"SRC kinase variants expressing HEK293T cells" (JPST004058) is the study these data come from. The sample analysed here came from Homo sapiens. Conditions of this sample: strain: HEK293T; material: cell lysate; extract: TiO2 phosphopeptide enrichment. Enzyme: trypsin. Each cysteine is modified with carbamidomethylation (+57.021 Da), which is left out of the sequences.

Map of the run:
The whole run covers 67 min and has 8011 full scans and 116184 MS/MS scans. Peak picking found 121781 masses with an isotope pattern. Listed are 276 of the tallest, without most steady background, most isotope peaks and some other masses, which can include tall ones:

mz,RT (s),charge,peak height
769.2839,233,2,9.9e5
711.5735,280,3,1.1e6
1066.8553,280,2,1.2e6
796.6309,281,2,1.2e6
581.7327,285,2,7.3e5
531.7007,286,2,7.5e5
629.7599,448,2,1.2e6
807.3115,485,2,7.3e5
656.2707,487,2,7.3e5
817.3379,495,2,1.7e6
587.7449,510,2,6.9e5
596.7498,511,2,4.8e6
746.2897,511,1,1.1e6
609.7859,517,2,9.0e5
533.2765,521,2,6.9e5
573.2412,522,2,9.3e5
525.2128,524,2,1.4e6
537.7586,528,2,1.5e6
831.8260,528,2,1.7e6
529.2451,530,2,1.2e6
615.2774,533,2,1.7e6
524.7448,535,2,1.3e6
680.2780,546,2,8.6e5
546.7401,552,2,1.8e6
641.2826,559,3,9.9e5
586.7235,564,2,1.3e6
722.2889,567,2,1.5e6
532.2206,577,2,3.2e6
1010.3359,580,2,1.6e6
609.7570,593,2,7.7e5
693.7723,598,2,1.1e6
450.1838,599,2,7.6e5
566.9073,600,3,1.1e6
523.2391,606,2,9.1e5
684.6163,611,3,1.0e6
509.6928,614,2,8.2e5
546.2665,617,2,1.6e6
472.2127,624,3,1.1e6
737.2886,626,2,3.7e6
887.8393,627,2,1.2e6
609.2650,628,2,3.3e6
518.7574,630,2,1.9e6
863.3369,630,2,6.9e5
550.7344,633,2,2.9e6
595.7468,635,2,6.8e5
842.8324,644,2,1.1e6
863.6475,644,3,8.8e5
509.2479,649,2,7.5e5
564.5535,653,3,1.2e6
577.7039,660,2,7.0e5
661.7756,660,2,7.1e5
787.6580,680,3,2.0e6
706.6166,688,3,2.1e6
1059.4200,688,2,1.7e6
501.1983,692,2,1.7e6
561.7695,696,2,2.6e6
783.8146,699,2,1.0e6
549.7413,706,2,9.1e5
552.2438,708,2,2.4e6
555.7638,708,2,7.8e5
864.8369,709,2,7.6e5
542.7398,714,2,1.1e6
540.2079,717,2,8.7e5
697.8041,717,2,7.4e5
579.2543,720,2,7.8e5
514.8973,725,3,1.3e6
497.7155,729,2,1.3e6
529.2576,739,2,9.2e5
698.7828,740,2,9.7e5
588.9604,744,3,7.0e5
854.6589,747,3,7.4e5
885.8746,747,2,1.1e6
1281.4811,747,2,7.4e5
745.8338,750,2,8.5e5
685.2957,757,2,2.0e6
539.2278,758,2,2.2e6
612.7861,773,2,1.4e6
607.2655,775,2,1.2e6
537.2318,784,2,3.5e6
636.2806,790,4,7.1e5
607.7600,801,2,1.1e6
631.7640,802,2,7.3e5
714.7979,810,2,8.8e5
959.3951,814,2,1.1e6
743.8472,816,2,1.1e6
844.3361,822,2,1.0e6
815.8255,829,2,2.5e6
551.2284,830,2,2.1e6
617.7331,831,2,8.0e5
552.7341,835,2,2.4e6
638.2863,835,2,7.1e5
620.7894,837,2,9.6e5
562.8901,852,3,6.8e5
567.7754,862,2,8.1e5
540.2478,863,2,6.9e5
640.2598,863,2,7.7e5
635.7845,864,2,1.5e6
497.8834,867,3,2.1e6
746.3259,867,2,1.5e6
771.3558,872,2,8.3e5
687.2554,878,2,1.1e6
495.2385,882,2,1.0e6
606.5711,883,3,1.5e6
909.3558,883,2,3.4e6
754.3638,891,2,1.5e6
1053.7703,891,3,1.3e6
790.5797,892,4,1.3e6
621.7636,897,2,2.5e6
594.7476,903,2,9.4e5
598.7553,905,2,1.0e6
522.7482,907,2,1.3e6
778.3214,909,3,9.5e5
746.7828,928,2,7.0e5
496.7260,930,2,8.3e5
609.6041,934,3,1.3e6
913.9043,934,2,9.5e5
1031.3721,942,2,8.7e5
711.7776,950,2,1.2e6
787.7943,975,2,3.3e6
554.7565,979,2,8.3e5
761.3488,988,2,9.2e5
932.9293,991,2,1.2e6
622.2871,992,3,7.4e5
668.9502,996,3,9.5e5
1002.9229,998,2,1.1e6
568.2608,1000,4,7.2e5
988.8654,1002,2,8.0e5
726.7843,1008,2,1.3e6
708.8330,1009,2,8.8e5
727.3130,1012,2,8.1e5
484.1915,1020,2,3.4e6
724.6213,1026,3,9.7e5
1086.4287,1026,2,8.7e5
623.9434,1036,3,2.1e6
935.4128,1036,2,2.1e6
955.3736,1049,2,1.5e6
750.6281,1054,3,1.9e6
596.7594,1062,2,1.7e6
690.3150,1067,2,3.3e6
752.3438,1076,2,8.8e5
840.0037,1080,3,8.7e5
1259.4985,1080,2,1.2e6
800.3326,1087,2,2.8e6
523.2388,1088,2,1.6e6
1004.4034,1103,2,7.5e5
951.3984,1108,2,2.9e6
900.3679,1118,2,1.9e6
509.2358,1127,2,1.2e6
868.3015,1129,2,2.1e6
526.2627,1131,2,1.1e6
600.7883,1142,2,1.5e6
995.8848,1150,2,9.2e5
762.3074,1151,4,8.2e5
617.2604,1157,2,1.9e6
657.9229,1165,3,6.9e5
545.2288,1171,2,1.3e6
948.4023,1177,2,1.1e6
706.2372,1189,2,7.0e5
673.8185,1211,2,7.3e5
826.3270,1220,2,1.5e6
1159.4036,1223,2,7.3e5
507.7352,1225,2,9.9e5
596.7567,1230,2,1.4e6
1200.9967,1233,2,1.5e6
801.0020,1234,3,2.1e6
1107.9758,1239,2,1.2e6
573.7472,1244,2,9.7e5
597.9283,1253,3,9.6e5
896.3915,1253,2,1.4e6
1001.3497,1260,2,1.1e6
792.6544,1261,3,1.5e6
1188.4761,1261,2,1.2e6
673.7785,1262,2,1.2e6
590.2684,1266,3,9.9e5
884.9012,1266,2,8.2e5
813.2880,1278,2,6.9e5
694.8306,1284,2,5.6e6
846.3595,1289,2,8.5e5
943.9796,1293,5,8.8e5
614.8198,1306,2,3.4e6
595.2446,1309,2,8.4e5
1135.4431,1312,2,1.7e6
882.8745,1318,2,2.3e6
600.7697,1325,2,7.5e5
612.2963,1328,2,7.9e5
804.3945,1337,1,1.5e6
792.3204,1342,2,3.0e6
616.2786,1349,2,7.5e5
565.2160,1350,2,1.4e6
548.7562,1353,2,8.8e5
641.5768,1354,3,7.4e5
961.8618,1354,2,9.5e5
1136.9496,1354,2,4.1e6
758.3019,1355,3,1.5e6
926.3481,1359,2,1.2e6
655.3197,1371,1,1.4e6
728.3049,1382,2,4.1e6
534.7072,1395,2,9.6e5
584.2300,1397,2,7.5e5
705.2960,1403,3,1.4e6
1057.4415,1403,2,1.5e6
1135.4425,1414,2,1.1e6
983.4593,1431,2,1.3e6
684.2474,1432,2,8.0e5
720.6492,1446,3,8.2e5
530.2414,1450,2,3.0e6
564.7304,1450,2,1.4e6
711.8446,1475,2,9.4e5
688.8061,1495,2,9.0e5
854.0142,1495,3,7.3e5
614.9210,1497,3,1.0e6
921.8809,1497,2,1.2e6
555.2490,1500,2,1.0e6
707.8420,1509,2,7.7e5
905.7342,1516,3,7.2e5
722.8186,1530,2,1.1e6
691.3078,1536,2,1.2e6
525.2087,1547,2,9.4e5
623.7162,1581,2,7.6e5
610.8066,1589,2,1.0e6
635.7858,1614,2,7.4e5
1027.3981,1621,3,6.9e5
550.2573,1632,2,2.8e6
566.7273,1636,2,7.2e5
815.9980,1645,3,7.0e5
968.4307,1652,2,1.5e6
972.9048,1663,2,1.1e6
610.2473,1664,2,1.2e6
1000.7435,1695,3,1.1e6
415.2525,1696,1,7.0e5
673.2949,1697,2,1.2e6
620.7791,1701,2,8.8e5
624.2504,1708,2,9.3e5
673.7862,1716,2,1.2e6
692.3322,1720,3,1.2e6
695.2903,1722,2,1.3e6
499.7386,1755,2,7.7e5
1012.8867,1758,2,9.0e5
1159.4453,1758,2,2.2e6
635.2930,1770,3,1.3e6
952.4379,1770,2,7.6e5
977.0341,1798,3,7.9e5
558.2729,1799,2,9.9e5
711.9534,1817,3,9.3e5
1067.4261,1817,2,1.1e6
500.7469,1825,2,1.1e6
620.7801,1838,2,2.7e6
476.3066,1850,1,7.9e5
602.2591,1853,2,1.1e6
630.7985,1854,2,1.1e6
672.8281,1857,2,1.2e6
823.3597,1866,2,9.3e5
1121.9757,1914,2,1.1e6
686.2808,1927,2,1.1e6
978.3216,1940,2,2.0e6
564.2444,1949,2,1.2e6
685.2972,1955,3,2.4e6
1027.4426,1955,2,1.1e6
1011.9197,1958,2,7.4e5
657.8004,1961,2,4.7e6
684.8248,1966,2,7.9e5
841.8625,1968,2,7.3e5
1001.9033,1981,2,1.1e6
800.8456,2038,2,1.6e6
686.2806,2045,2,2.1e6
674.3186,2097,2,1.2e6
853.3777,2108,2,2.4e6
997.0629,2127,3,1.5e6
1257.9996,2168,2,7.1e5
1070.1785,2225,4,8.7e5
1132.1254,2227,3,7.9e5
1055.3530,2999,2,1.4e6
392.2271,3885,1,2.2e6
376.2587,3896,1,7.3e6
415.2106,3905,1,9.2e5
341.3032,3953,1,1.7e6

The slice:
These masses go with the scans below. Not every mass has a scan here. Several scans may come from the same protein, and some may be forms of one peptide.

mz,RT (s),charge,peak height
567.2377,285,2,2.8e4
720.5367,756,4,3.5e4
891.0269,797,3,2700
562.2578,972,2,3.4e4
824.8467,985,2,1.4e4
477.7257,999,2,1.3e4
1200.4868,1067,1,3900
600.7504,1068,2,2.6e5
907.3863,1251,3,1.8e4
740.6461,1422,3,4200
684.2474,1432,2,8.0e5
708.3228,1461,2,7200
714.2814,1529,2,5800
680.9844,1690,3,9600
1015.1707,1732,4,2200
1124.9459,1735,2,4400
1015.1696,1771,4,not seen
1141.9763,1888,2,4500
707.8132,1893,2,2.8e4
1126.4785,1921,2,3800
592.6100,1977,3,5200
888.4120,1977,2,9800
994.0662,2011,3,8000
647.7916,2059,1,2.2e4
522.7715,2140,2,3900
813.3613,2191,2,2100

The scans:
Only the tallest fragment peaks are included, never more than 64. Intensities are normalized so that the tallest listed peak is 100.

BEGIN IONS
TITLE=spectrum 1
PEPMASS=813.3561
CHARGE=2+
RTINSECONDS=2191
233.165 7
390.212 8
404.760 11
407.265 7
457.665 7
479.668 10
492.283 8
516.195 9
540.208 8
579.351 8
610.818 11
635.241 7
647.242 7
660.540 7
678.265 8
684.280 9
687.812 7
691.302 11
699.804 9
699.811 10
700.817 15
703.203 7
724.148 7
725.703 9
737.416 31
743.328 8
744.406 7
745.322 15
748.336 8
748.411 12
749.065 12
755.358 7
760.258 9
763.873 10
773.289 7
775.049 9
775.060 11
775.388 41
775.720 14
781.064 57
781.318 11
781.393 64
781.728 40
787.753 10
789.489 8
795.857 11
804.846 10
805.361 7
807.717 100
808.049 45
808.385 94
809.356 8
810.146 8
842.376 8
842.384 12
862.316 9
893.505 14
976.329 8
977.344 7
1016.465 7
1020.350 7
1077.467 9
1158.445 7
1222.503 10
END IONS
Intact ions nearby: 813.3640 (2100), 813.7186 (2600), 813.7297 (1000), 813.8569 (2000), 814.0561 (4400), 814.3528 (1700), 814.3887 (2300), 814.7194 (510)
Candidates:
#1 FLES[Phospho]TDSFNNELK picked at isotope +2: 20%
#2 FLESTDS[Phospho]FNNELK picked at isotope +2: 15%
Peak annotations, taking the likeliest candidate: 773.289 (b(6)), 233.165 (a(2))

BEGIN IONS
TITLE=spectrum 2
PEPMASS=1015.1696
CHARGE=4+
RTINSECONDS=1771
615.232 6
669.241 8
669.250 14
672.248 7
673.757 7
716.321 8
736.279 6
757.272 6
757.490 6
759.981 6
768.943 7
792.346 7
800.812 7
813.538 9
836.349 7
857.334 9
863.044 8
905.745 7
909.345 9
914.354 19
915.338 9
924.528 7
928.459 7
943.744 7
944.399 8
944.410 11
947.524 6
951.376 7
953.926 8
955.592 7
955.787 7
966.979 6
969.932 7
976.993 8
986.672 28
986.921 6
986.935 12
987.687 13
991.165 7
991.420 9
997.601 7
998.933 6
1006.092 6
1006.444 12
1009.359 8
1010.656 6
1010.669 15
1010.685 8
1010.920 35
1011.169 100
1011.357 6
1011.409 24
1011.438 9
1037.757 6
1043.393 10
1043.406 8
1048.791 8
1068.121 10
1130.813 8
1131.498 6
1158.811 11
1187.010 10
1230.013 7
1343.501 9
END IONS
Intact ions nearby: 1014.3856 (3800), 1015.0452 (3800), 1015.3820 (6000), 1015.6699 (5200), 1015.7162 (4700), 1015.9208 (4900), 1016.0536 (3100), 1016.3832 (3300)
Candidates:
#1 KDDENIPMETEETHLEETTESQQNGEEGTST[Phospho]PEDK: 55%
Peak annotations: 1011.169 (parent-NH3++++ M+1), 1010.920 (parent-NH3++++), 914.354 (y(8)), 1010.669 (parent-H2O++++), 669.250 (y(5)), 1043.393 (y(9)), 1343.501 (y(12)), 857.334 (y(7)), 1048.791 (b(27)+++), 863.044 (b(22)+++), 943.744 (b(24)+++), 672.248 (y(12)++), 1230.013 (b(21)++), 615.232 (y(11)++), 1131.498 (y(11)-H3PO4), 736.279 (y(13)++)

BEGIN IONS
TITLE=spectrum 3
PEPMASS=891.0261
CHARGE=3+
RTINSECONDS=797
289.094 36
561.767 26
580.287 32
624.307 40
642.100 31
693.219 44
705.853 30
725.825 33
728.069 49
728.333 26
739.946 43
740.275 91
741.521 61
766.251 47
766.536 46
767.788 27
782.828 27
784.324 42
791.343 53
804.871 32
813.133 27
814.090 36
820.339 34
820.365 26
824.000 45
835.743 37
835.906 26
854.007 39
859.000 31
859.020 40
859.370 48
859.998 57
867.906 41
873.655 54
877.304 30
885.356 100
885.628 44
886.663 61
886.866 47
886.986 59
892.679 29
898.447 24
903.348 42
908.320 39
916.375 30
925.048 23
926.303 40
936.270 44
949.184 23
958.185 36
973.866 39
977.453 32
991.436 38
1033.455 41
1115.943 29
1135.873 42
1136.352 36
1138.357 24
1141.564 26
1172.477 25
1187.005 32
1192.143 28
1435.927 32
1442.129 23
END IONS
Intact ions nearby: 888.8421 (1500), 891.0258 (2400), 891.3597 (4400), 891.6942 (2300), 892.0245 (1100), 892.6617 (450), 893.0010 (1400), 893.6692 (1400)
Candidates:
#1 SDGACDSPSS[Phospho]DKENSSQIAQDHQK: 25%
#2 SDGACDSPS[Phospho]SDKENSSQIAQDHQK: 15%
#3 SDGACDSPSSDKENSS[Phospho]QIAQDHQK: 10%
#4 SDGACDS[Phospho]PSSDKENSSQIAQDHQK: 5%
Peak annotations, taking the likeliest candidate: 885.356 (parent-NH3+++), 693.219 (b(7)), 1033.455 (y(18)++), 908.320 (b(17)-NH3++), 877.304 (b(9)), 1141.564 (y(10))

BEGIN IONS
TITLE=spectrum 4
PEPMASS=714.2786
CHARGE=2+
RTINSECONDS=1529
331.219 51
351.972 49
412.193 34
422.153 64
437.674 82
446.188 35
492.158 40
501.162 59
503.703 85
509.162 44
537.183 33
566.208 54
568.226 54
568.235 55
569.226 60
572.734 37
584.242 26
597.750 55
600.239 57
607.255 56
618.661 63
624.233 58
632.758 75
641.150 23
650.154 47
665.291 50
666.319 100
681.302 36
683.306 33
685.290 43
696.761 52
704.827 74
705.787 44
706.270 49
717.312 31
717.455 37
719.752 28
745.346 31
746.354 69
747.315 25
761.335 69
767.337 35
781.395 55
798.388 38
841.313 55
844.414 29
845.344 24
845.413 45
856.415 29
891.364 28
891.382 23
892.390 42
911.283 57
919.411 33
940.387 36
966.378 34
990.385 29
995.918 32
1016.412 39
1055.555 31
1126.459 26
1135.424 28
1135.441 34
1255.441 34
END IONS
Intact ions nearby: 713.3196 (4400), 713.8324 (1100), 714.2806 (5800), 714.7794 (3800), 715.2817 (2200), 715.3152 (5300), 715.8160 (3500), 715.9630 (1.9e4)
Candidates:
#1 YEEDMY[Phospho]WRR: 98%
Peak annotations: 503.703 (y(6)++), 437.674 (y(5)-NH3++), 422.153 (b(3)), 624.233 (y(8)-NH3++), 568.226 (y(7)++), 331.219 (y(2)), 665.291 (parent-H3PO4++), 446.188 (y(5)++), 1135.441 (y(7)), 537.183 (b(4)), 891.364 (y(5))

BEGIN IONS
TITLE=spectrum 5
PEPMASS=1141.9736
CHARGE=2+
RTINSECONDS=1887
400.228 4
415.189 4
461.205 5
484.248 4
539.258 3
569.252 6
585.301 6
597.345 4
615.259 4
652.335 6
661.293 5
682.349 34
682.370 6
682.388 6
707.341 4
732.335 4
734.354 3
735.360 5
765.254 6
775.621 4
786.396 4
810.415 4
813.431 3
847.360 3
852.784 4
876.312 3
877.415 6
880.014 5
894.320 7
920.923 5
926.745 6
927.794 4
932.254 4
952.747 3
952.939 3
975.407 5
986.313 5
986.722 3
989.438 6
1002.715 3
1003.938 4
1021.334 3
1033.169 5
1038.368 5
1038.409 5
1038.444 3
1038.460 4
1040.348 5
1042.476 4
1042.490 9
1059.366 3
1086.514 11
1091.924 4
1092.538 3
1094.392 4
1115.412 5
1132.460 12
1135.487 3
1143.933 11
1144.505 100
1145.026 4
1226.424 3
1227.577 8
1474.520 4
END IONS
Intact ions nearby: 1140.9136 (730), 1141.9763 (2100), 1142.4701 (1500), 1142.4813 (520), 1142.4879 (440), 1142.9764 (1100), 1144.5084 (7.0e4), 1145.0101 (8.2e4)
Candidates:
#1 YNSLDGY[Phospho]YSVACQPPSEPR: 30%
#2 YNSLDGYY[Phospho]SVACQPPSEPR: 25%
Peak annotations, taking the likeliest candidate: 682.349 (y(6)), 1227.577 (y(11)), 585.301 (y(5)), 461.205 (b(4)-NH3), 1038.368 (b(8)-H2O), 810.415 (y(7))

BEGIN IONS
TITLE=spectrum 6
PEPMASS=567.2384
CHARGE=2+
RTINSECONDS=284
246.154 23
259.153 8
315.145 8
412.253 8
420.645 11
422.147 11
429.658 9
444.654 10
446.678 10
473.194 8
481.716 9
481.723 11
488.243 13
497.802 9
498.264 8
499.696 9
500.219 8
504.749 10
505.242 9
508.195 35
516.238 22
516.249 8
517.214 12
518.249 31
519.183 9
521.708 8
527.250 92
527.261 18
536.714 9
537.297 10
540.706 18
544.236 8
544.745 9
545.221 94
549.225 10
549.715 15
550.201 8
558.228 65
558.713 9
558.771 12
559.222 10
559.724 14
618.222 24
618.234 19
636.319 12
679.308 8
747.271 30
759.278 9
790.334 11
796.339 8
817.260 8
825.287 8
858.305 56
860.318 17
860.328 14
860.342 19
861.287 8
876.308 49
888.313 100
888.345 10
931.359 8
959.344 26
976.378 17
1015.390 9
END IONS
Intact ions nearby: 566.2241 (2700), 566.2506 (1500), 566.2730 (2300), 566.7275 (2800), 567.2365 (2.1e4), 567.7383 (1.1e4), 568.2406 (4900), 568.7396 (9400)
Candidates:
#1 TREEY[Phospho]EAR: 99%
Peak annotations: 888.313 (b(6)), 558.228 (parent-H2O++), 858.305 (y(6)-H2O), 876.308 (y(6)), 508.195 (y(7)-NH3++), 518.249 (parent-H3PO4++), 747.271 (y(5)), 959.344 (b(7)), 246.154 (y(2)), 516.238 (b(4)), 618.234 (y(4)), 860.318 (a(6)), 488.243 (a(4)), 444.654 (b(6)++), 429.658 (y(6)-H2O++), 558.713 (parent-NH3++), 1015.390 (y(7)-NH3), 759.278 (b(5))

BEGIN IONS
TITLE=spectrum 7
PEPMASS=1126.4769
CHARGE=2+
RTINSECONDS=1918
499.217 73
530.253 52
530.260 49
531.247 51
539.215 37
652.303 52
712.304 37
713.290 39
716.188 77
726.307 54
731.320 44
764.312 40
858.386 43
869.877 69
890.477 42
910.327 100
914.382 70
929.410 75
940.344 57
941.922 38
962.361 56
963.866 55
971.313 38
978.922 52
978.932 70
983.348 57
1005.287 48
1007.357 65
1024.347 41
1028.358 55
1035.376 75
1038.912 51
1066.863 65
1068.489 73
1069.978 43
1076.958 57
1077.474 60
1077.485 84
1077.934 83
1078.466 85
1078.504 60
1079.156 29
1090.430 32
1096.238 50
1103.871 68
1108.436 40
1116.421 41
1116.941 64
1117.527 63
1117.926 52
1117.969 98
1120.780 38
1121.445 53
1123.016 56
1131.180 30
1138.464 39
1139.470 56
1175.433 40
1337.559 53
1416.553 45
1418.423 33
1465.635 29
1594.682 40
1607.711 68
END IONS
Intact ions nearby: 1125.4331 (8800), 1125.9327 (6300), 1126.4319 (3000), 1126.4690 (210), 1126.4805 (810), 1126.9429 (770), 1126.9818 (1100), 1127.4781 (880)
Candidates:
#1 QWEAGSAGAASPEELAS[Phospho]PEER: 85%
#2 QWEAGSAGAAS[Phospho]PEELASPEER: 5%
Peak annotations, taking the likeliest candidate: 1117.969 (parent-NH3++), 1077.485 (parent-H3PO4++), 929.410 (b(10)), 1139.470 (y(9)), 1121.445 (y(9)-H2O), 530.260 (y(4)), 858.386 (b(9)), 713.290 (b(7)-NH3), 712.304 (b(7)-H2O), 1465.635 (y(13))

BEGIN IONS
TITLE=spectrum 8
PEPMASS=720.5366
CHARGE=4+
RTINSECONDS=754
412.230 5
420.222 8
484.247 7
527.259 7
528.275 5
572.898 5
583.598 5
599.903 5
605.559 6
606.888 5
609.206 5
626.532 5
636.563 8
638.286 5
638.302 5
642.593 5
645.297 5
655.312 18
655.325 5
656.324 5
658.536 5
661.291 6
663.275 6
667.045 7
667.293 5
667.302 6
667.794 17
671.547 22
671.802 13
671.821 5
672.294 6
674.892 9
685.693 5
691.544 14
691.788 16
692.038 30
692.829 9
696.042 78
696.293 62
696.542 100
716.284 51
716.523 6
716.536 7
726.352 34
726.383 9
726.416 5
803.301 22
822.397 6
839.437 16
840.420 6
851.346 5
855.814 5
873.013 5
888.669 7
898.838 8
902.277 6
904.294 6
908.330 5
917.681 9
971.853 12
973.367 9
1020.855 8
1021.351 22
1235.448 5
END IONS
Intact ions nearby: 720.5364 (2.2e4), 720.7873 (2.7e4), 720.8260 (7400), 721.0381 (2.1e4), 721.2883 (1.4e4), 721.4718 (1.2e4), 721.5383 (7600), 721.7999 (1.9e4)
Candidates:
#1 KSDGACDS[Phospho]PSS[Phospho]DKENSSQIAQDHQK: 30%
#2 KSDGACDS[Phospho]PS[Phospho]SDKENSSQIAQDHQK: 30%
#3 KSDGACDS[Phospho]PSSDKENS[Phospho]SQIAQDHQK: 5%
#4 KSDGACDS[Phospho]PSSDKENSS[Phospho]QIAQDHQK: 5%
Peak annotations, taking the likeliest candidate: 696.542 (parent-H3PO4++++ M+2), 696.042 (parent-H3PO4++++), 696.293 (parent-H3PO4++++ M+1), 716.284 (parent-NH3++++), 726.352 (y(6)), 803.301 (b(8)-H3PO4), 655.312 (y(5)), 839.437 (y(7)), 971.853 (b(18)-H3PO4++), 917.681 (y(24)+++), 692.829 (y(12)++), 420.222 (y(7)++), 1020.855 (b(18)++), 527.259 (y(4)), 888.669 (y(23)+++), 484.247 (y(8)++), 716.536 (parent-NH3++++ M+1), 904.294 (b(16)-H2O++), 609.206 (b(16)+++), 412.230 (y(3)), 638.286 (y(5)-NH3)

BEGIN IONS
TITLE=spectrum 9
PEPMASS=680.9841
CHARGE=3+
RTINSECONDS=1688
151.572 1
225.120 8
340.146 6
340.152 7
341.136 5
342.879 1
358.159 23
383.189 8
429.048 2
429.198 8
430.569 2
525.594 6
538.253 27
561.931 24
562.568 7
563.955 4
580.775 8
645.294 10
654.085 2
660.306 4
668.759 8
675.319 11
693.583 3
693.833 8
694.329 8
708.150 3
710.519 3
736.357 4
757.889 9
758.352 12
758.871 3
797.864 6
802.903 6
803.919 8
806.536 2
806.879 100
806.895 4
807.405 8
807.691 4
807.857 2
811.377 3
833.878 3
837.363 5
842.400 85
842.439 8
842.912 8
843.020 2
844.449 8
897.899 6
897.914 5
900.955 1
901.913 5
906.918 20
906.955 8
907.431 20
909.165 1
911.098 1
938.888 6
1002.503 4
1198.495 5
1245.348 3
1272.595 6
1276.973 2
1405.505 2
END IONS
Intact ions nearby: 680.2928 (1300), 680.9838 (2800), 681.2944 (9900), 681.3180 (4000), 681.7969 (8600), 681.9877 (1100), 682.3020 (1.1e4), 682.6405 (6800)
Candidates:
#1 DLEAPEVQESY[Phospho]RQQLR: 85%
#2 DLEAPEVQES[Phospho]YRQQLR: 5%
Peak annotations, taking the likeliest candidate: 806.879 (y(12)++), 842.400 (y(13)++), 561.931 (y(13)+++), 358.159 (b(3)), 906.918 (y(14)++), 758.352 (y(11)++), 675.319 (parent-NH3+++), 694.329 (y(10)++ M+1), 429.198 (b(4)), 693.833 (y(10)++), 340.152 (b(3)-H2O), 797.864 (y(12)-H2O++), 897.914 (y(14)-H2O++), 736.357 (b(7)-H2O), 833.878 (y(13)-NH3++)

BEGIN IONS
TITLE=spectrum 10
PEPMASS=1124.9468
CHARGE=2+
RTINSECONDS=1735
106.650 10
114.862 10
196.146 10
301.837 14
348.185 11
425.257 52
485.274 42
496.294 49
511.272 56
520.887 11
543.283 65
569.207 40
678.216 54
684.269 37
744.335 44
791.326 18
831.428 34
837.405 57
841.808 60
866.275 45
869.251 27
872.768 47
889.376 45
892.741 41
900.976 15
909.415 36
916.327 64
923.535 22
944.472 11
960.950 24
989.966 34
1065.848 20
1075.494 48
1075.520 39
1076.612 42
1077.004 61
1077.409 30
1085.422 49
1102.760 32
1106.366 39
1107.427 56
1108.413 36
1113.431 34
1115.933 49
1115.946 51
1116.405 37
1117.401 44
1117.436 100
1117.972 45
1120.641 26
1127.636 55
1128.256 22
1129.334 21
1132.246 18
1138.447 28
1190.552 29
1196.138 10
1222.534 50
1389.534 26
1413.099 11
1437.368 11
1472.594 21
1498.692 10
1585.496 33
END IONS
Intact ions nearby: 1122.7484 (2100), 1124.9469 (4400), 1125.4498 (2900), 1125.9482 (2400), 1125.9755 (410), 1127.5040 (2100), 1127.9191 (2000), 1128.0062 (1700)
Candidates:
#1 CELCDVSCTGADAY[Phospho]AAHIR: 45%
#2 CELCDVSCT[Phospho]GADAYAAHIR: 10%
Peak annotations, taking the likeliest candidate: 678.216 (b(5)), 425.257 (y(3)), 1115.933 (parent-H2O++), 496.294 (y(4)), 684.269 (y(12)-H2O++), 1472.594 (y(13))

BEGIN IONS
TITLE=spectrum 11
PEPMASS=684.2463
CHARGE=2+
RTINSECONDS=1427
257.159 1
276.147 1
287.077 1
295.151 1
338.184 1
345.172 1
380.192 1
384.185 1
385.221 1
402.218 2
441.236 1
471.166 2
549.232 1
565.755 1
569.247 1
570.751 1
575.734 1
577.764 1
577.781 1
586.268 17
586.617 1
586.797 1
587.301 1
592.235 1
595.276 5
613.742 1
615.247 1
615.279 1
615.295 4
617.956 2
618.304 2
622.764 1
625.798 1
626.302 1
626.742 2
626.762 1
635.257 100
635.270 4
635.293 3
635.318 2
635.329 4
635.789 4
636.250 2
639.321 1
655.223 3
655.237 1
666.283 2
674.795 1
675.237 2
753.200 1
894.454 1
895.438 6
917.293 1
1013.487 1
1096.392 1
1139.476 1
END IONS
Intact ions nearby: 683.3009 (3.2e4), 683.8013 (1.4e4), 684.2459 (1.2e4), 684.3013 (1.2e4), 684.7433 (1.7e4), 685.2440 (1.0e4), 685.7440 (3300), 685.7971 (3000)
Candidates:
#1 S[Phospho]RS[Phospho]FDYNYR: 90%
Peak annotations: 635.257 (parent-H3PO4++), 615.295 (y(4)), 655.223 (b(5)-H3PO4), 675.237 (parent-H2O++), 592.235 (y(8)-NH3++), 338.184 (y(2)), 753.200 (b(5))

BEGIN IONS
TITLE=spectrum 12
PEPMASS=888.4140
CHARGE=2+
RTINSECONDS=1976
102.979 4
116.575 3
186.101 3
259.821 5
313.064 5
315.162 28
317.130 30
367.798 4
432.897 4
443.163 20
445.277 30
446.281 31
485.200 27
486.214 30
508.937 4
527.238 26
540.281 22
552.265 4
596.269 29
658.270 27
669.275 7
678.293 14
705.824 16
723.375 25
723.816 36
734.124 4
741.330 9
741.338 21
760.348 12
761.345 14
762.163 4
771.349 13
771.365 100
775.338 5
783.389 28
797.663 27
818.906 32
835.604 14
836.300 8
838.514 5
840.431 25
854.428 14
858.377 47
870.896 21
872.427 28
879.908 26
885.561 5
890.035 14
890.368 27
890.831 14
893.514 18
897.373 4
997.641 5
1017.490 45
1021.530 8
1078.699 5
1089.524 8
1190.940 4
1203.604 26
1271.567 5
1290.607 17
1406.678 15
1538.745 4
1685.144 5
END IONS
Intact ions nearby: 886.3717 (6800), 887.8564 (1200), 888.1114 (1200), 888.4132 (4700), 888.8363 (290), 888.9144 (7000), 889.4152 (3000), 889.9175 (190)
Candidates:
#1 AYHNSPAYLAY[Phospho]INAK: 98%
Peak annotations: 771.365 (y(13)++), 1017.490 (b(9)), 445.277 (y(4)), 486.214 (b(4)), 315.162 (y(3)-NH3), 872.427 (y(7)), 1203.604 (y(10)), 879.908 (parent-NH3++), 1290.607 (y(11)), 741.330 (b(7))

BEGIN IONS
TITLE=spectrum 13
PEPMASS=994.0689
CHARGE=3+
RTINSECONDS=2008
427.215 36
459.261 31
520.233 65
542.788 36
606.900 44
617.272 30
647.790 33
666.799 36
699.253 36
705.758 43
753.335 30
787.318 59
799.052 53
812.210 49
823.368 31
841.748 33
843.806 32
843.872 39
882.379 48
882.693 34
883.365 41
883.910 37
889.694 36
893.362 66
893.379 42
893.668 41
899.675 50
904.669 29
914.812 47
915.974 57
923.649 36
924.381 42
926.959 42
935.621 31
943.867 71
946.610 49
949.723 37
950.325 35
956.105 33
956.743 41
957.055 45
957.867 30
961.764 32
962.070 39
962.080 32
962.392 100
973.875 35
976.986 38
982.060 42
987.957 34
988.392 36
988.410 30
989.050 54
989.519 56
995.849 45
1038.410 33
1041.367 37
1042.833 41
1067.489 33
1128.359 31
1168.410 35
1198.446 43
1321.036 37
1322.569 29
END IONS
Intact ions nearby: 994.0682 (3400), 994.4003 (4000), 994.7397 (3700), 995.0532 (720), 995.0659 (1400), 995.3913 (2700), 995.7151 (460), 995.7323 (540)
Candidates: no confident match

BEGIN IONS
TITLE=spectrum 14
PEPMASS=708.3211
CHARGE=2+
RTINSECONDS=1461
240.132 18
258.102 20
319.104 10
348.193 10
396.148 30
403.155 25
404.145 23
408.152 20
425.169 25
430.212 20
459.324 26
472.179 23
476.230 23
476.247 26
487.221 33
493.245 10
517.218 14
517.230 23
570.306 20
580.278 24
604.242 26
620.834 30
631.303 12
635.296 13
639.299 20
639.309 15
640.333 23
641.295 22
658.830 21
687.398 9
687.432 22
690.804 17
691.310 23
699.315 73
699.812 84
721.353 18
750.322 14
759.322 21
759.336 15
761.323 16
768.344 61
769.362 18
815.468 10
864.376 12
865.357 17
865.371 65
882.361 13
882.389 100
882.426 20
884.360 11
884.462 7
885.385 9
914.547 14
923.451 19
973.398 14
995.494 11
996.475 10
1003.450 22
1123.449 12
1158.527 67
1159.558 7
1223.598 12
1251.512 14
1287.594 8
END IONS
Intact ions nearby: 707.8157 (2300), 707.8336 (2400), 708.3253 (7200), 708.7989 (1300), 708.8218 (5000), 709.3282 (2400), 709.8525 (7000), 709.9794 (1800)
Candidates:
#1 QEYLNEYEAEK: 99%
Peak annotations: 882.389 (y(7)), 699.812 (parent-NH3++), 699.315 (parent-H2O++), 1158.527 (y(9)), 768.344 (y(6)), 403.155 (b(3)-H2O), 517.230 (b(4)-NH3), 404.145 (b(3)-NH3), 476.230 (y(4)), 639.299 (y(5)), 865.357 (y(7)-NH3), 759.336 (b(6)-H2O), 750.322 (y(6)-H2O), 1251.512 (b(10)-H2O), 635.296 (y(10)-H2O++), 864.376 (y(7)-H2O), 1123.449 (b(9)-NH3), 1287.594 (y(10))

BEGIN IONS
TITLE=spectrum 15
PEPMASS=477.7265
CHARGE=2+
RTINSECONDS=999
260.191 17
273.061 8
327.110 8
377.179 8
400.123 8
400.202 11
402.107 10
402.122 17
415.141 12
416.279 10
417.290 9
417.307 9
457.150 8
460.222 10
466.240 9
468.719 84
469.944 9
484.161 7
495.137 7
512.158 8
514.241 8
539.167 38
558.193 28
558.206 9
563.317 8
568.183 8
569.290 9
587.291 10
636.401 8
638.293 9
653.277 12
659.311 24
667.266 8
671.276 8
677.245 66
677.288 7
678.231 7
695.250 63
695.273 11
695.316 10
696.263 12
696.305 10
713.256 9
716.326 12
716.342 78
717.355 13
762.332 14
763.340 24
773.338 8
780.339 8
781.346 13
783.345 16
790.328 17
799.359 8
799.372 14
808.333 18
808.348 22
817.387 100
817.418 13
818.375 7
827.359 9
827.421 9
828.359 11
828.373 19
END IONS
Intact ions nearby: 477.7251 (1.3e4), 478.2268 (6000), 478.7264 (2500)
Candidates:
#1 HTGY[Phospho]VGLK: 99%
Peak annotations: 817.387 (y(7)), 468.719 (parent-H2O++), 716.342 (y(6)), 677.245 (b(6)-H2O), 695.250 (b(6)), 539.167 (b(4)), 659.311 (y(5)), 808.333 (b(7)), 260.191 (y(2)), 790.328 (b(7)-H2O), 799.372 (y(7)-H2O), 416.279 (y(4)), 400.123 (int. GY[Phospho]V), 780.339 (a(7))

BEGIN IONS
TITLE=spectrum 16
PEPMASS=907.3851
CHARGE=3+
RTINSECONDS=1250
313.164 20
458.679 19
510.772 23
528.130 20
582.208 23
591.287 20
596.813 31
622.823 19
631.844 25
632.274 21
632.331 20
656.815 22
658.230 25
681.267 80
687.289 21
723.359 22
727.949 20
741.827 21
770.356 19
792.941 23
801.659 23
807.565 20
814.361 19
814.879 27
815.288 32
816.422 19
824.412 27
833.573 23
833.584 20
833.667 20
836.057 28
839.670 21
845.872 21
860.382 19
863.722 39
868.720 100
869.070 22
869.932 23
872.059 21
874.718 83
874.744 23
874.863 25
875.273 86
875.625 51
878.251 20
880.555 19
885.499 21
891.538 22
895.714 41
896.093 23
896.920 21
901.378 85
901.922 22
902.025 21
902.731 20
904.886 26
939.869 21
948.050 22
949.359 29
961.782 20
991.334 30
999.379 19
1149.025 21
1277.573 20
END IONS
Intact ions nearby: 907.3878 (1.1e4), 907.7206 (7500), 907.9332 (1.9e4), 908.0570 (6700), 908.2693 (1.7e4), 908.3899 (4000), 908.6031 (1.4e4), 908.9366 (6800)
Candidates: unassigned

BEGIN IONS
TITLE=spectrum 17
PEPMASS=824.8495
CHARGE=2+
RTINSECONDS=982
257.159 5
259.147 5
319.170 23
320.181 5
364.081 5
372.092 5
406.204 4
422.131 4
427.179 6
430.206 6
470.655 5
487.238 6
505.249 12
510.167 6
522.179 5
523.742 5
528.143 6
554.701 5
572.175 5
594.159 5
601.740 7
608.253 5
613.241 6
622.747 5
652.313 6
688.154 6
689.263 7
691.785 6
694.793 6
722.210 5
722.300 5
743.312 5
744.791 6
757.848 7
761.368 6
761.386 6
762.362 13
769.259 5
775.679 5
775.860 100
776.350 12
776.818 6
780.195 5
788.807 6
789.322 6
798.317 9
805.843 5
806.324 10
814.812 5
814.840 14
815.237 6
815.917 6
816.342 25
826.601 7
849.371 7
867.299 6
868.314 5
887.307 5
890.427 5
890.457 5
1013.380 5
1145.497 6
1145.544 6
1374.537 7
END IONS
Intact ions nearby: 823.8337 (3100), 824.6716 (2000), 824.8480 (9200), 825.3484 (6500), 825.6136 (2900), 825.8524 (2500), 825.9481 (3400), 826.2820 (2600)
Candidates:
#1 RDASEETS[Phospho]TSVMQK: 30%
#2 RDASEET[Phospho]STSVMQK: 20%
#3 RDAS[Phospho]EETSTSVMQK: 15%
#4 RDASEETSTS[Phospho]VMQK: 15%
Peak annotations, taking the likeliest candidate: 775.860 (parent-H3PO4++), 816.342 (parent-NH3++), 601.740 (y(10)-NH3++), 1374.537 (b(12)), 430.206 (b(4)), 613.241 (b(11)-H2O++), 789.322 (b(7)), 1145.497 (b(11)-H3PO4), 257.159 (y(2)-H2O)

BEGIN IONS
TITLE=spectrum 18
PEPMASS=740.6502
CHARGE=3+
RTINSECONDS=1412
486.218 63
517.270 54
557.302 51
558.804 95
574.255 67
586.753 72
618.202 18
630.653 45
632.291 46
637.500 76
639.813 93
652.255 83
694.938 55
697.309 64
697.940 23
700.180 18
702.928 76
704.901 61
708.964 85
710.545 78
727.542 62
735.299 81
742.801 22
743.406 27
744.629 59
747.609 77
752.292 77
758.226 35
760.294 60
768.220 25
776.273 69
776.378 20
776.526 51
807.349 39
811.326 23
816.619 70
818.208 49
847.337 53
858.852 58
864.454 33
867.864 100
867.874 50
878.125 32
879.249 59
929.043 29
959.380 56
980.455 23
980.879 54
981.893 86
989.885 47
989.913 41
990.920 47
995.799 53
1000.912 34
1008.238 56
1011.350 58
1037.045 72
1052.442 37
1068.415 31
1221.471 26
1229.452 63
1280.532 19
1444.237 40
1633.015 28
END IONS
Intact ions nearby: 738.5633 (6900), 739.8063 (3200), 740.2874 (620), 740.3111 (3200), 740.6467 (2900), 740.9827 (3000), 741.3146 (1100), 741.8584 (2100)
Candidates:
#1 LQEDPNY[Phospho]S[Phospho]PQRFPNAQR: 85%
Peak annotations: 867.864 (y(13)++), 697.309 (b(6)), 486.218 (b(4)), 858.852 (y(13)-H2O++), 959.380 (b(15)++), 980.879 (y(15)-H2O++), 557.302 (y(9)++), 989.885 (y(15)++), 632.291 (y(10)-NH3++)

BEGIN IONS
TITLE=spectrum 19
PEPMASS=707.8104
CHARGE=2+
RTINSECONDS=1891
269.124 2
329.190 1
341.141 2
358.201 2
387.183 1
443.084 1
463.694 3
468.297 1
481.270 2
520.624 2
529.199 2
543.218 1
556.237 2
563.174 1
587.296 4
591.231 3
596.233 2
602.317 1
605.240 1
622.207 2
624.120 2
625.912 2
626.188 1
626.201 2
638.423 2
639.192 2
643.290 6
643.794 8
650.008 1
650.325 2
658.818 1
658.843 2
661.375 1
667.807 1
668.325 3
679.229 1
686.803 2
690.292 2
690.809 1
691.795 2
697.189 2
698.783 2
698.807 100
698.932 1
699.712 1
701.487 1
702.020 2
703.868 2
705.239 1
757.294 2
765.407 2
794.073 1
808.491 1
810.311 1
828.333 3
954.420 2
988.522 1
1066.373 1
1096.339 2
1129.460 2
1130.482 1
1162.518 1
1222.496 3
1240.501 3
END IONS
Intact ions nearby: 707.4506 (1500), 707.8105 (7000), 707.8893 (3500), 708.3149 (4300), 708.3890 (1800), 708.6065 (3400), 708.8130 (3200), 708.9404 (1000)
Candidates:
#1 ERDY[Phospho]IAPWER: 99%
Peak annotations: 698.807 (parent-H2O++), 643.794 (y(9)++ M+1), 643.290 (y(9)++), 587.296 (y(4)), 828.333 (b(6)), 1240.501 (b(9)), 1222.496 (b(9)-H2O), 556.237 (b(8)++), 757.294 (b(5)), 269.124 (b(2)-NH3), 1129.460 (y(8)), 626.201 (b(4)-H2O), 658.818 (parent-H3PO4++), 810.311 (b(6)-H2O)

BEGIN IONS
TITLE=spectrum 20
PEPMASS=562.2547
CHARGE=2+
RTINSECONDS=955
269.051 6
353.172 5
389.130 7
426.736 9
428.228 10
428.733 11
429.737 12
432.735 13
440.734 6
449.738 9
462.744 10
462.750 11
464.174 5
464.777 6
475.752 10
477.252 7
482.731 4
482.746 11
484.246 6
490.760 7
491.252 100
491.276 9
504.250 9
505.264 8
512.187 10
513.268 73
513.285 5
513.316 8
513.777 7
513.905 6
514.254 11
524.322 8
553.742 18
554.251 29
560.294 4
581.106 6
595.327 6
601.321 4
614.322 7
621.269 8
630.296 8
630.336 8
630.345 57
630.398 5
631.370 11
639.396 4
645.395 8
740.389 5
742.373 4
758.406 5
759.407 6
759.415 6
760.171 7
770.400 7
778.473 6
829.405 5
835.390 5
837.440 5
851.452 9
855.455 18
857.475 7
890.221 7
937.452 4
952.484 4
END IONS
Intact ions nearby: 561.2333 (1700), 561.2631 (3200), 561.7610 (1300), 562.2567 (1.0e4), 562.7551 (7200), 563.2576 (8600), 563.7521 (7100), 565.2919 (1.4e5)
Candidates:
#1 TS[Phospho]PQPESGIK: 85%
Peak annotations: 513.268 (parent-H3PO4++), 630.345 (y(6)), 855.455 (y(8)), 553.742 (parent-NH3++), 462.744 (y(9)-H3PO4++), 428.228 (y(8)++), 269.051 (b(2)), 740.389 (y(7)-H2O), 837.440 (y(8)-H2O), 758.406 (y(7))

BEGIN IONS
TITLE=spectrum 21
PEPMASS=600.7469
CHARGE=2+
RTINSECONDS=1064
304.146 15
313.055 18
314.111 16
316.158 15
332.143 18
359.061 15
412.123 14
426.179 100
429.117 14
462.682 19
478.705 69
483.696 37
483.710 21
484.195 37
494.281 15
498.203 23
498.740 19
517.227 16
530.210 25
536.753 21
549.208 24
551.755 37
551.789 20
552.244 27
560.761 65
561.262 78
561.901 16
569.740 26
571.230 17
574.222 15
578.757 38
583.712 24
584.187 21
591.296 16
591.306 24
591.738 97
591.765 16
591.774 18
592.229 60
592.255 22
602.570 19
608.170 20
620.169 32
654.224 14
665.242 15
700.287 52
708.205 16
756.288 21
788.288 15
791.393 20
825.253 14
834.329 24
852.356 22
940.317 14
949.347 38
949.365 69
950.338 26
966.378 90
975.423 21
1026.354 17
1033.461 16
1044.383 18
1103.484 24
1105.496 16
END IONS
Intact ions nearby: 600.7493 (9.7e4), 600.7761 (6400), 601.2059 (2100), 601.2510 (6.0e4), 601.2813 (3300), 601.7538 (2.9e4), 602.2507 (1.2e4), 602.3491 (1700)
Candidates:
#1 SFDY[Phospho]NYRR: 95%
Peak annotations: 426.179 (y(5)++), 591.738 (parent-H2O++), 966.378 (y(6)), 592.229 (parent-NH3++), 484.195 (y(6)++ M+1), 483.696 (y(6)++), 551.755 (parent-H3PO4++), 620.169 (int. FDY[Phospho]N), 834.329 (y(5)-NH3), 591.296 (y(4)-NH3), 494.281 (y(3))

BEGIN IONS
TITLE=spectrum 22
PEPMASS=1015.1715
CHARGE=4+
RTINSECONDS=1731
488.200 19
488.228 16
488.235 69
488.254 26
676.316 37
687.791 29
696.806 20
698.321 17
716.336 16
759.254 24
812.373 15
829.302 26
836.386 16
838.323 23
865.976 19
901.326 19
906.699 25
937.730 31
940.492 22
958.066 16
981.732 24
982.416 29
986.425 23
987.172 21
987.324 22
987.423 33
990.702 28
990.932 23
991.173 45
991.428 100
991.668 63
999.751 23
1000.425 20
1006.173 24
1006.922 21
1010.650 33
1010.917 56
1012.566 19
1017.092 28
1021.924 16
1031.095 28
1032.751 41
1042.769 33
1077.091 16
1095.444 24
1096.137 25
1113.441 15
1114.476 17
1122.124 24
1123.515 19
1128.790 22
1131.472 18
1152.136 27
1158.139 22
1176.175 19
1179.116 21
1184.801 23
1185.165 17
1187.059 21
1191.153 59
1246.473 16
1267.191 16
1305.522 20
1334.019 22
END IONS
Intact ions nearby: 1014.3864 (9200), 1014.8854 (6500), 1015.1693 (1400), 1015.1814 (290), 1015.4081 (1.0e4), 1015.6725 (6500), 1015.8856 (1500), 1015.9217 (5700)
Candidates:
#1 KDDENIPMETEETHLEETTESQQNGEEGT[Phospho]STPEDK: 30%
#2 KDDENIPMET[Phospho]EETHLEETTESQQNGEEGTSTPEDK: 10%
#3 KDDENIPMETEETHLEETTES[Phospho]QQNGEEGTSTPEDK: 5%
Peak annotations, taking the likeliest candidate: 488.235 (y(4)), 1010.917 (parent-NH3++++), 676.316 (y(6)), 1010.650 (parent-H2O++++), 1305.522 (y(23)-NH3++), 488.200 (b(4)), 1131.472 (y(11)-H3PO4), 812.373 (b(7))

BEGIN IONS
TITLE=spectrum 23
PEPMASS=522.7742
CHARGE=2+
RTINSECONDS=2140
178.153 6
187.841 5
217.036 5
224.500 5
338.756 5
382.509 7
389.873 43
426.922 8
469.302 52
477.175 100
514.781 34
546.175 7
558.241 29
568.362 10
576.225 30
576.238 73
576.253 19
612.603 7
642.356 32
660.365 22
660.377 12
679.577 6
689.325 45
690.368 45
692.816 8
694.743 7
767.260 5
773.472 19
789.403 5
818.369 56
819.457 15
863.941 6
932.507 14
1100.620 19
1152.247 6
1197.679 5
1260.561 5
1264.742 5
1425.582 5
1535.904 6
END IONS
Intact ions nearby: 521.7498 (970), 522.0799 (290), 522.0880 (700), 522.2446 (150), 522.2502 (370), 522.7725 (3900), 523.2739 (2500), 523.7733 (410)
Candidates:
#1 LLEIVSY[Phospho]K: 98%
Peak annotations: 477.175 (y(3)), 576.238 (y(4)), 818.369 (y(6)), 469.302 (b(4)), 689.325 (y(5)), 568.362 (b(5))

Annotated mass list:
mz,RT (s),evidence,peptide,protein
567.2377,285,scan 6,TREEY[Phospho]EAR,BAZ1B
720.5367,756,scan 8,KSDGACDS[Phospho]PSS[Phospho]DKENSSQIAQDHQK (only a guess),"BAZ1B, if the peptide is right"
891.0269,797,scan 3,SDGACDSPSS[Phospho]DKENSSQIAQDHQK (only a guess),"BAZ1B, if the peptide is right"
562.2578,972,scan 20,TS[Phospho]PQPESGIK,RILPL1
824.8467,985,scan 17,RDASEETS[Phospho]TSVMQK (only a guess),"SMG9, if the peptide is right"
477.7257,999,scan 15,HTGY[Phospho]VGLK,USP7
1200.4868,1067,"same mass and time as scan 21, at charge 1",SFDY[Phospho]NYRR,SRSF10
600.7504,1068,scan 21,SFDY[Phospho]NYRR,SRSF10
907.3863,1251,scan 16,unlabelled,-
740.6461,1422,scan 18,LQEDPNY[Phospho]S[Phospho]PQRFPNAQR,BAG6
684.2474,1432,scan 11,S[Phospho]RS[Phospho]FDYNYR,SRSF10
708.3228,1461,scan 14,QEYLNEYEAEK,SMARCE1
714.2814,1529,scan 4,YEEDMY[Phospho]WRR,ZFR
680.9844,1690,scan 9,DLEAPEVQESY[Phospho]RQQLR (site uncertain),BAG6
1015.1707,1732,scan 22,KDDENIPMETEETHLEETTESQQNGEEGT[Phospho]STPEDK (only a guess),"SMARCE1, if the peptide is right"
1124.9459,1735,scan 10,CELCDVSCTGADAY[Phospho]AAHIR (only a guess),"ZFR, if the peptide is right"
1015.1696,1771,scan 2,KDDENIPMETEETHLEETTESQQNGEEGTST[Phospho]PEDK (uncertain),"SMARCE1, if the peptide is right"
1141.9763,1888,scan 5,YNSLDGY[Phospho]YSVACQPPSEPR (only a guess),"RC3H2, if the peptide is right"
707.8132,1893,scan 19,ERDY[Phospho]IAPWER,SMG9
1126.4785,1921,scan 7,QWEAGSAGAASPEELAS[Phospho]PEER (site uncertain),KBTBD11
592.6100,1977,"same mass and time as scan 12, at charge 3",AYHNSPAYLAY[Phospho]INAK,SMARCE1
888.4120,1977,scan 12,AYHNSPAYLAY[Phospho]INAK,SMARCE1
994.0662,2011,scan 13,unlabelled,-
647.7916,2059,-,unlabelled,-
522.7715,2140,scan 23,LLEIVSY[Phospho]K,USP7
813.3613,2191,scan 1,FLES[Phospho]TDSFNNELK picked at isotope +2 (only a guess),"SMARCE1, if the peptide is right"

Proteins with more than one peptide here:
- Scans 9 and 18: 2 peptides of Large proline-rich protein BAG6 (BAG6, P46379). These scans cover residues 1088-1103 and 1110-1126 of its 1132 residues.
- Scans 11 and 21: 2 peptides of Serine/arginine-rich splicing factor 10 (SRSF10, O75494). These scans cover residues 131-140 of its 262 residues.
- Scans 12 and 14: 2 peptides of SWI/SNF-related matrix-associated actin-dependent regulator of chromatin subfamily E member 1 (SMARCE1, Q969G3). These scans cover residues 113-123 and 132-146 of its 411 residues. Scans 1, 2 and 22 may belong here too.
- Scans 15 and 23: 2 peptides of Ubiquitin carboxyl-terminal hydrolase 7 (USP7, Q93009). These scans cover residues 210-217 and 941-948 of its 1102 residues.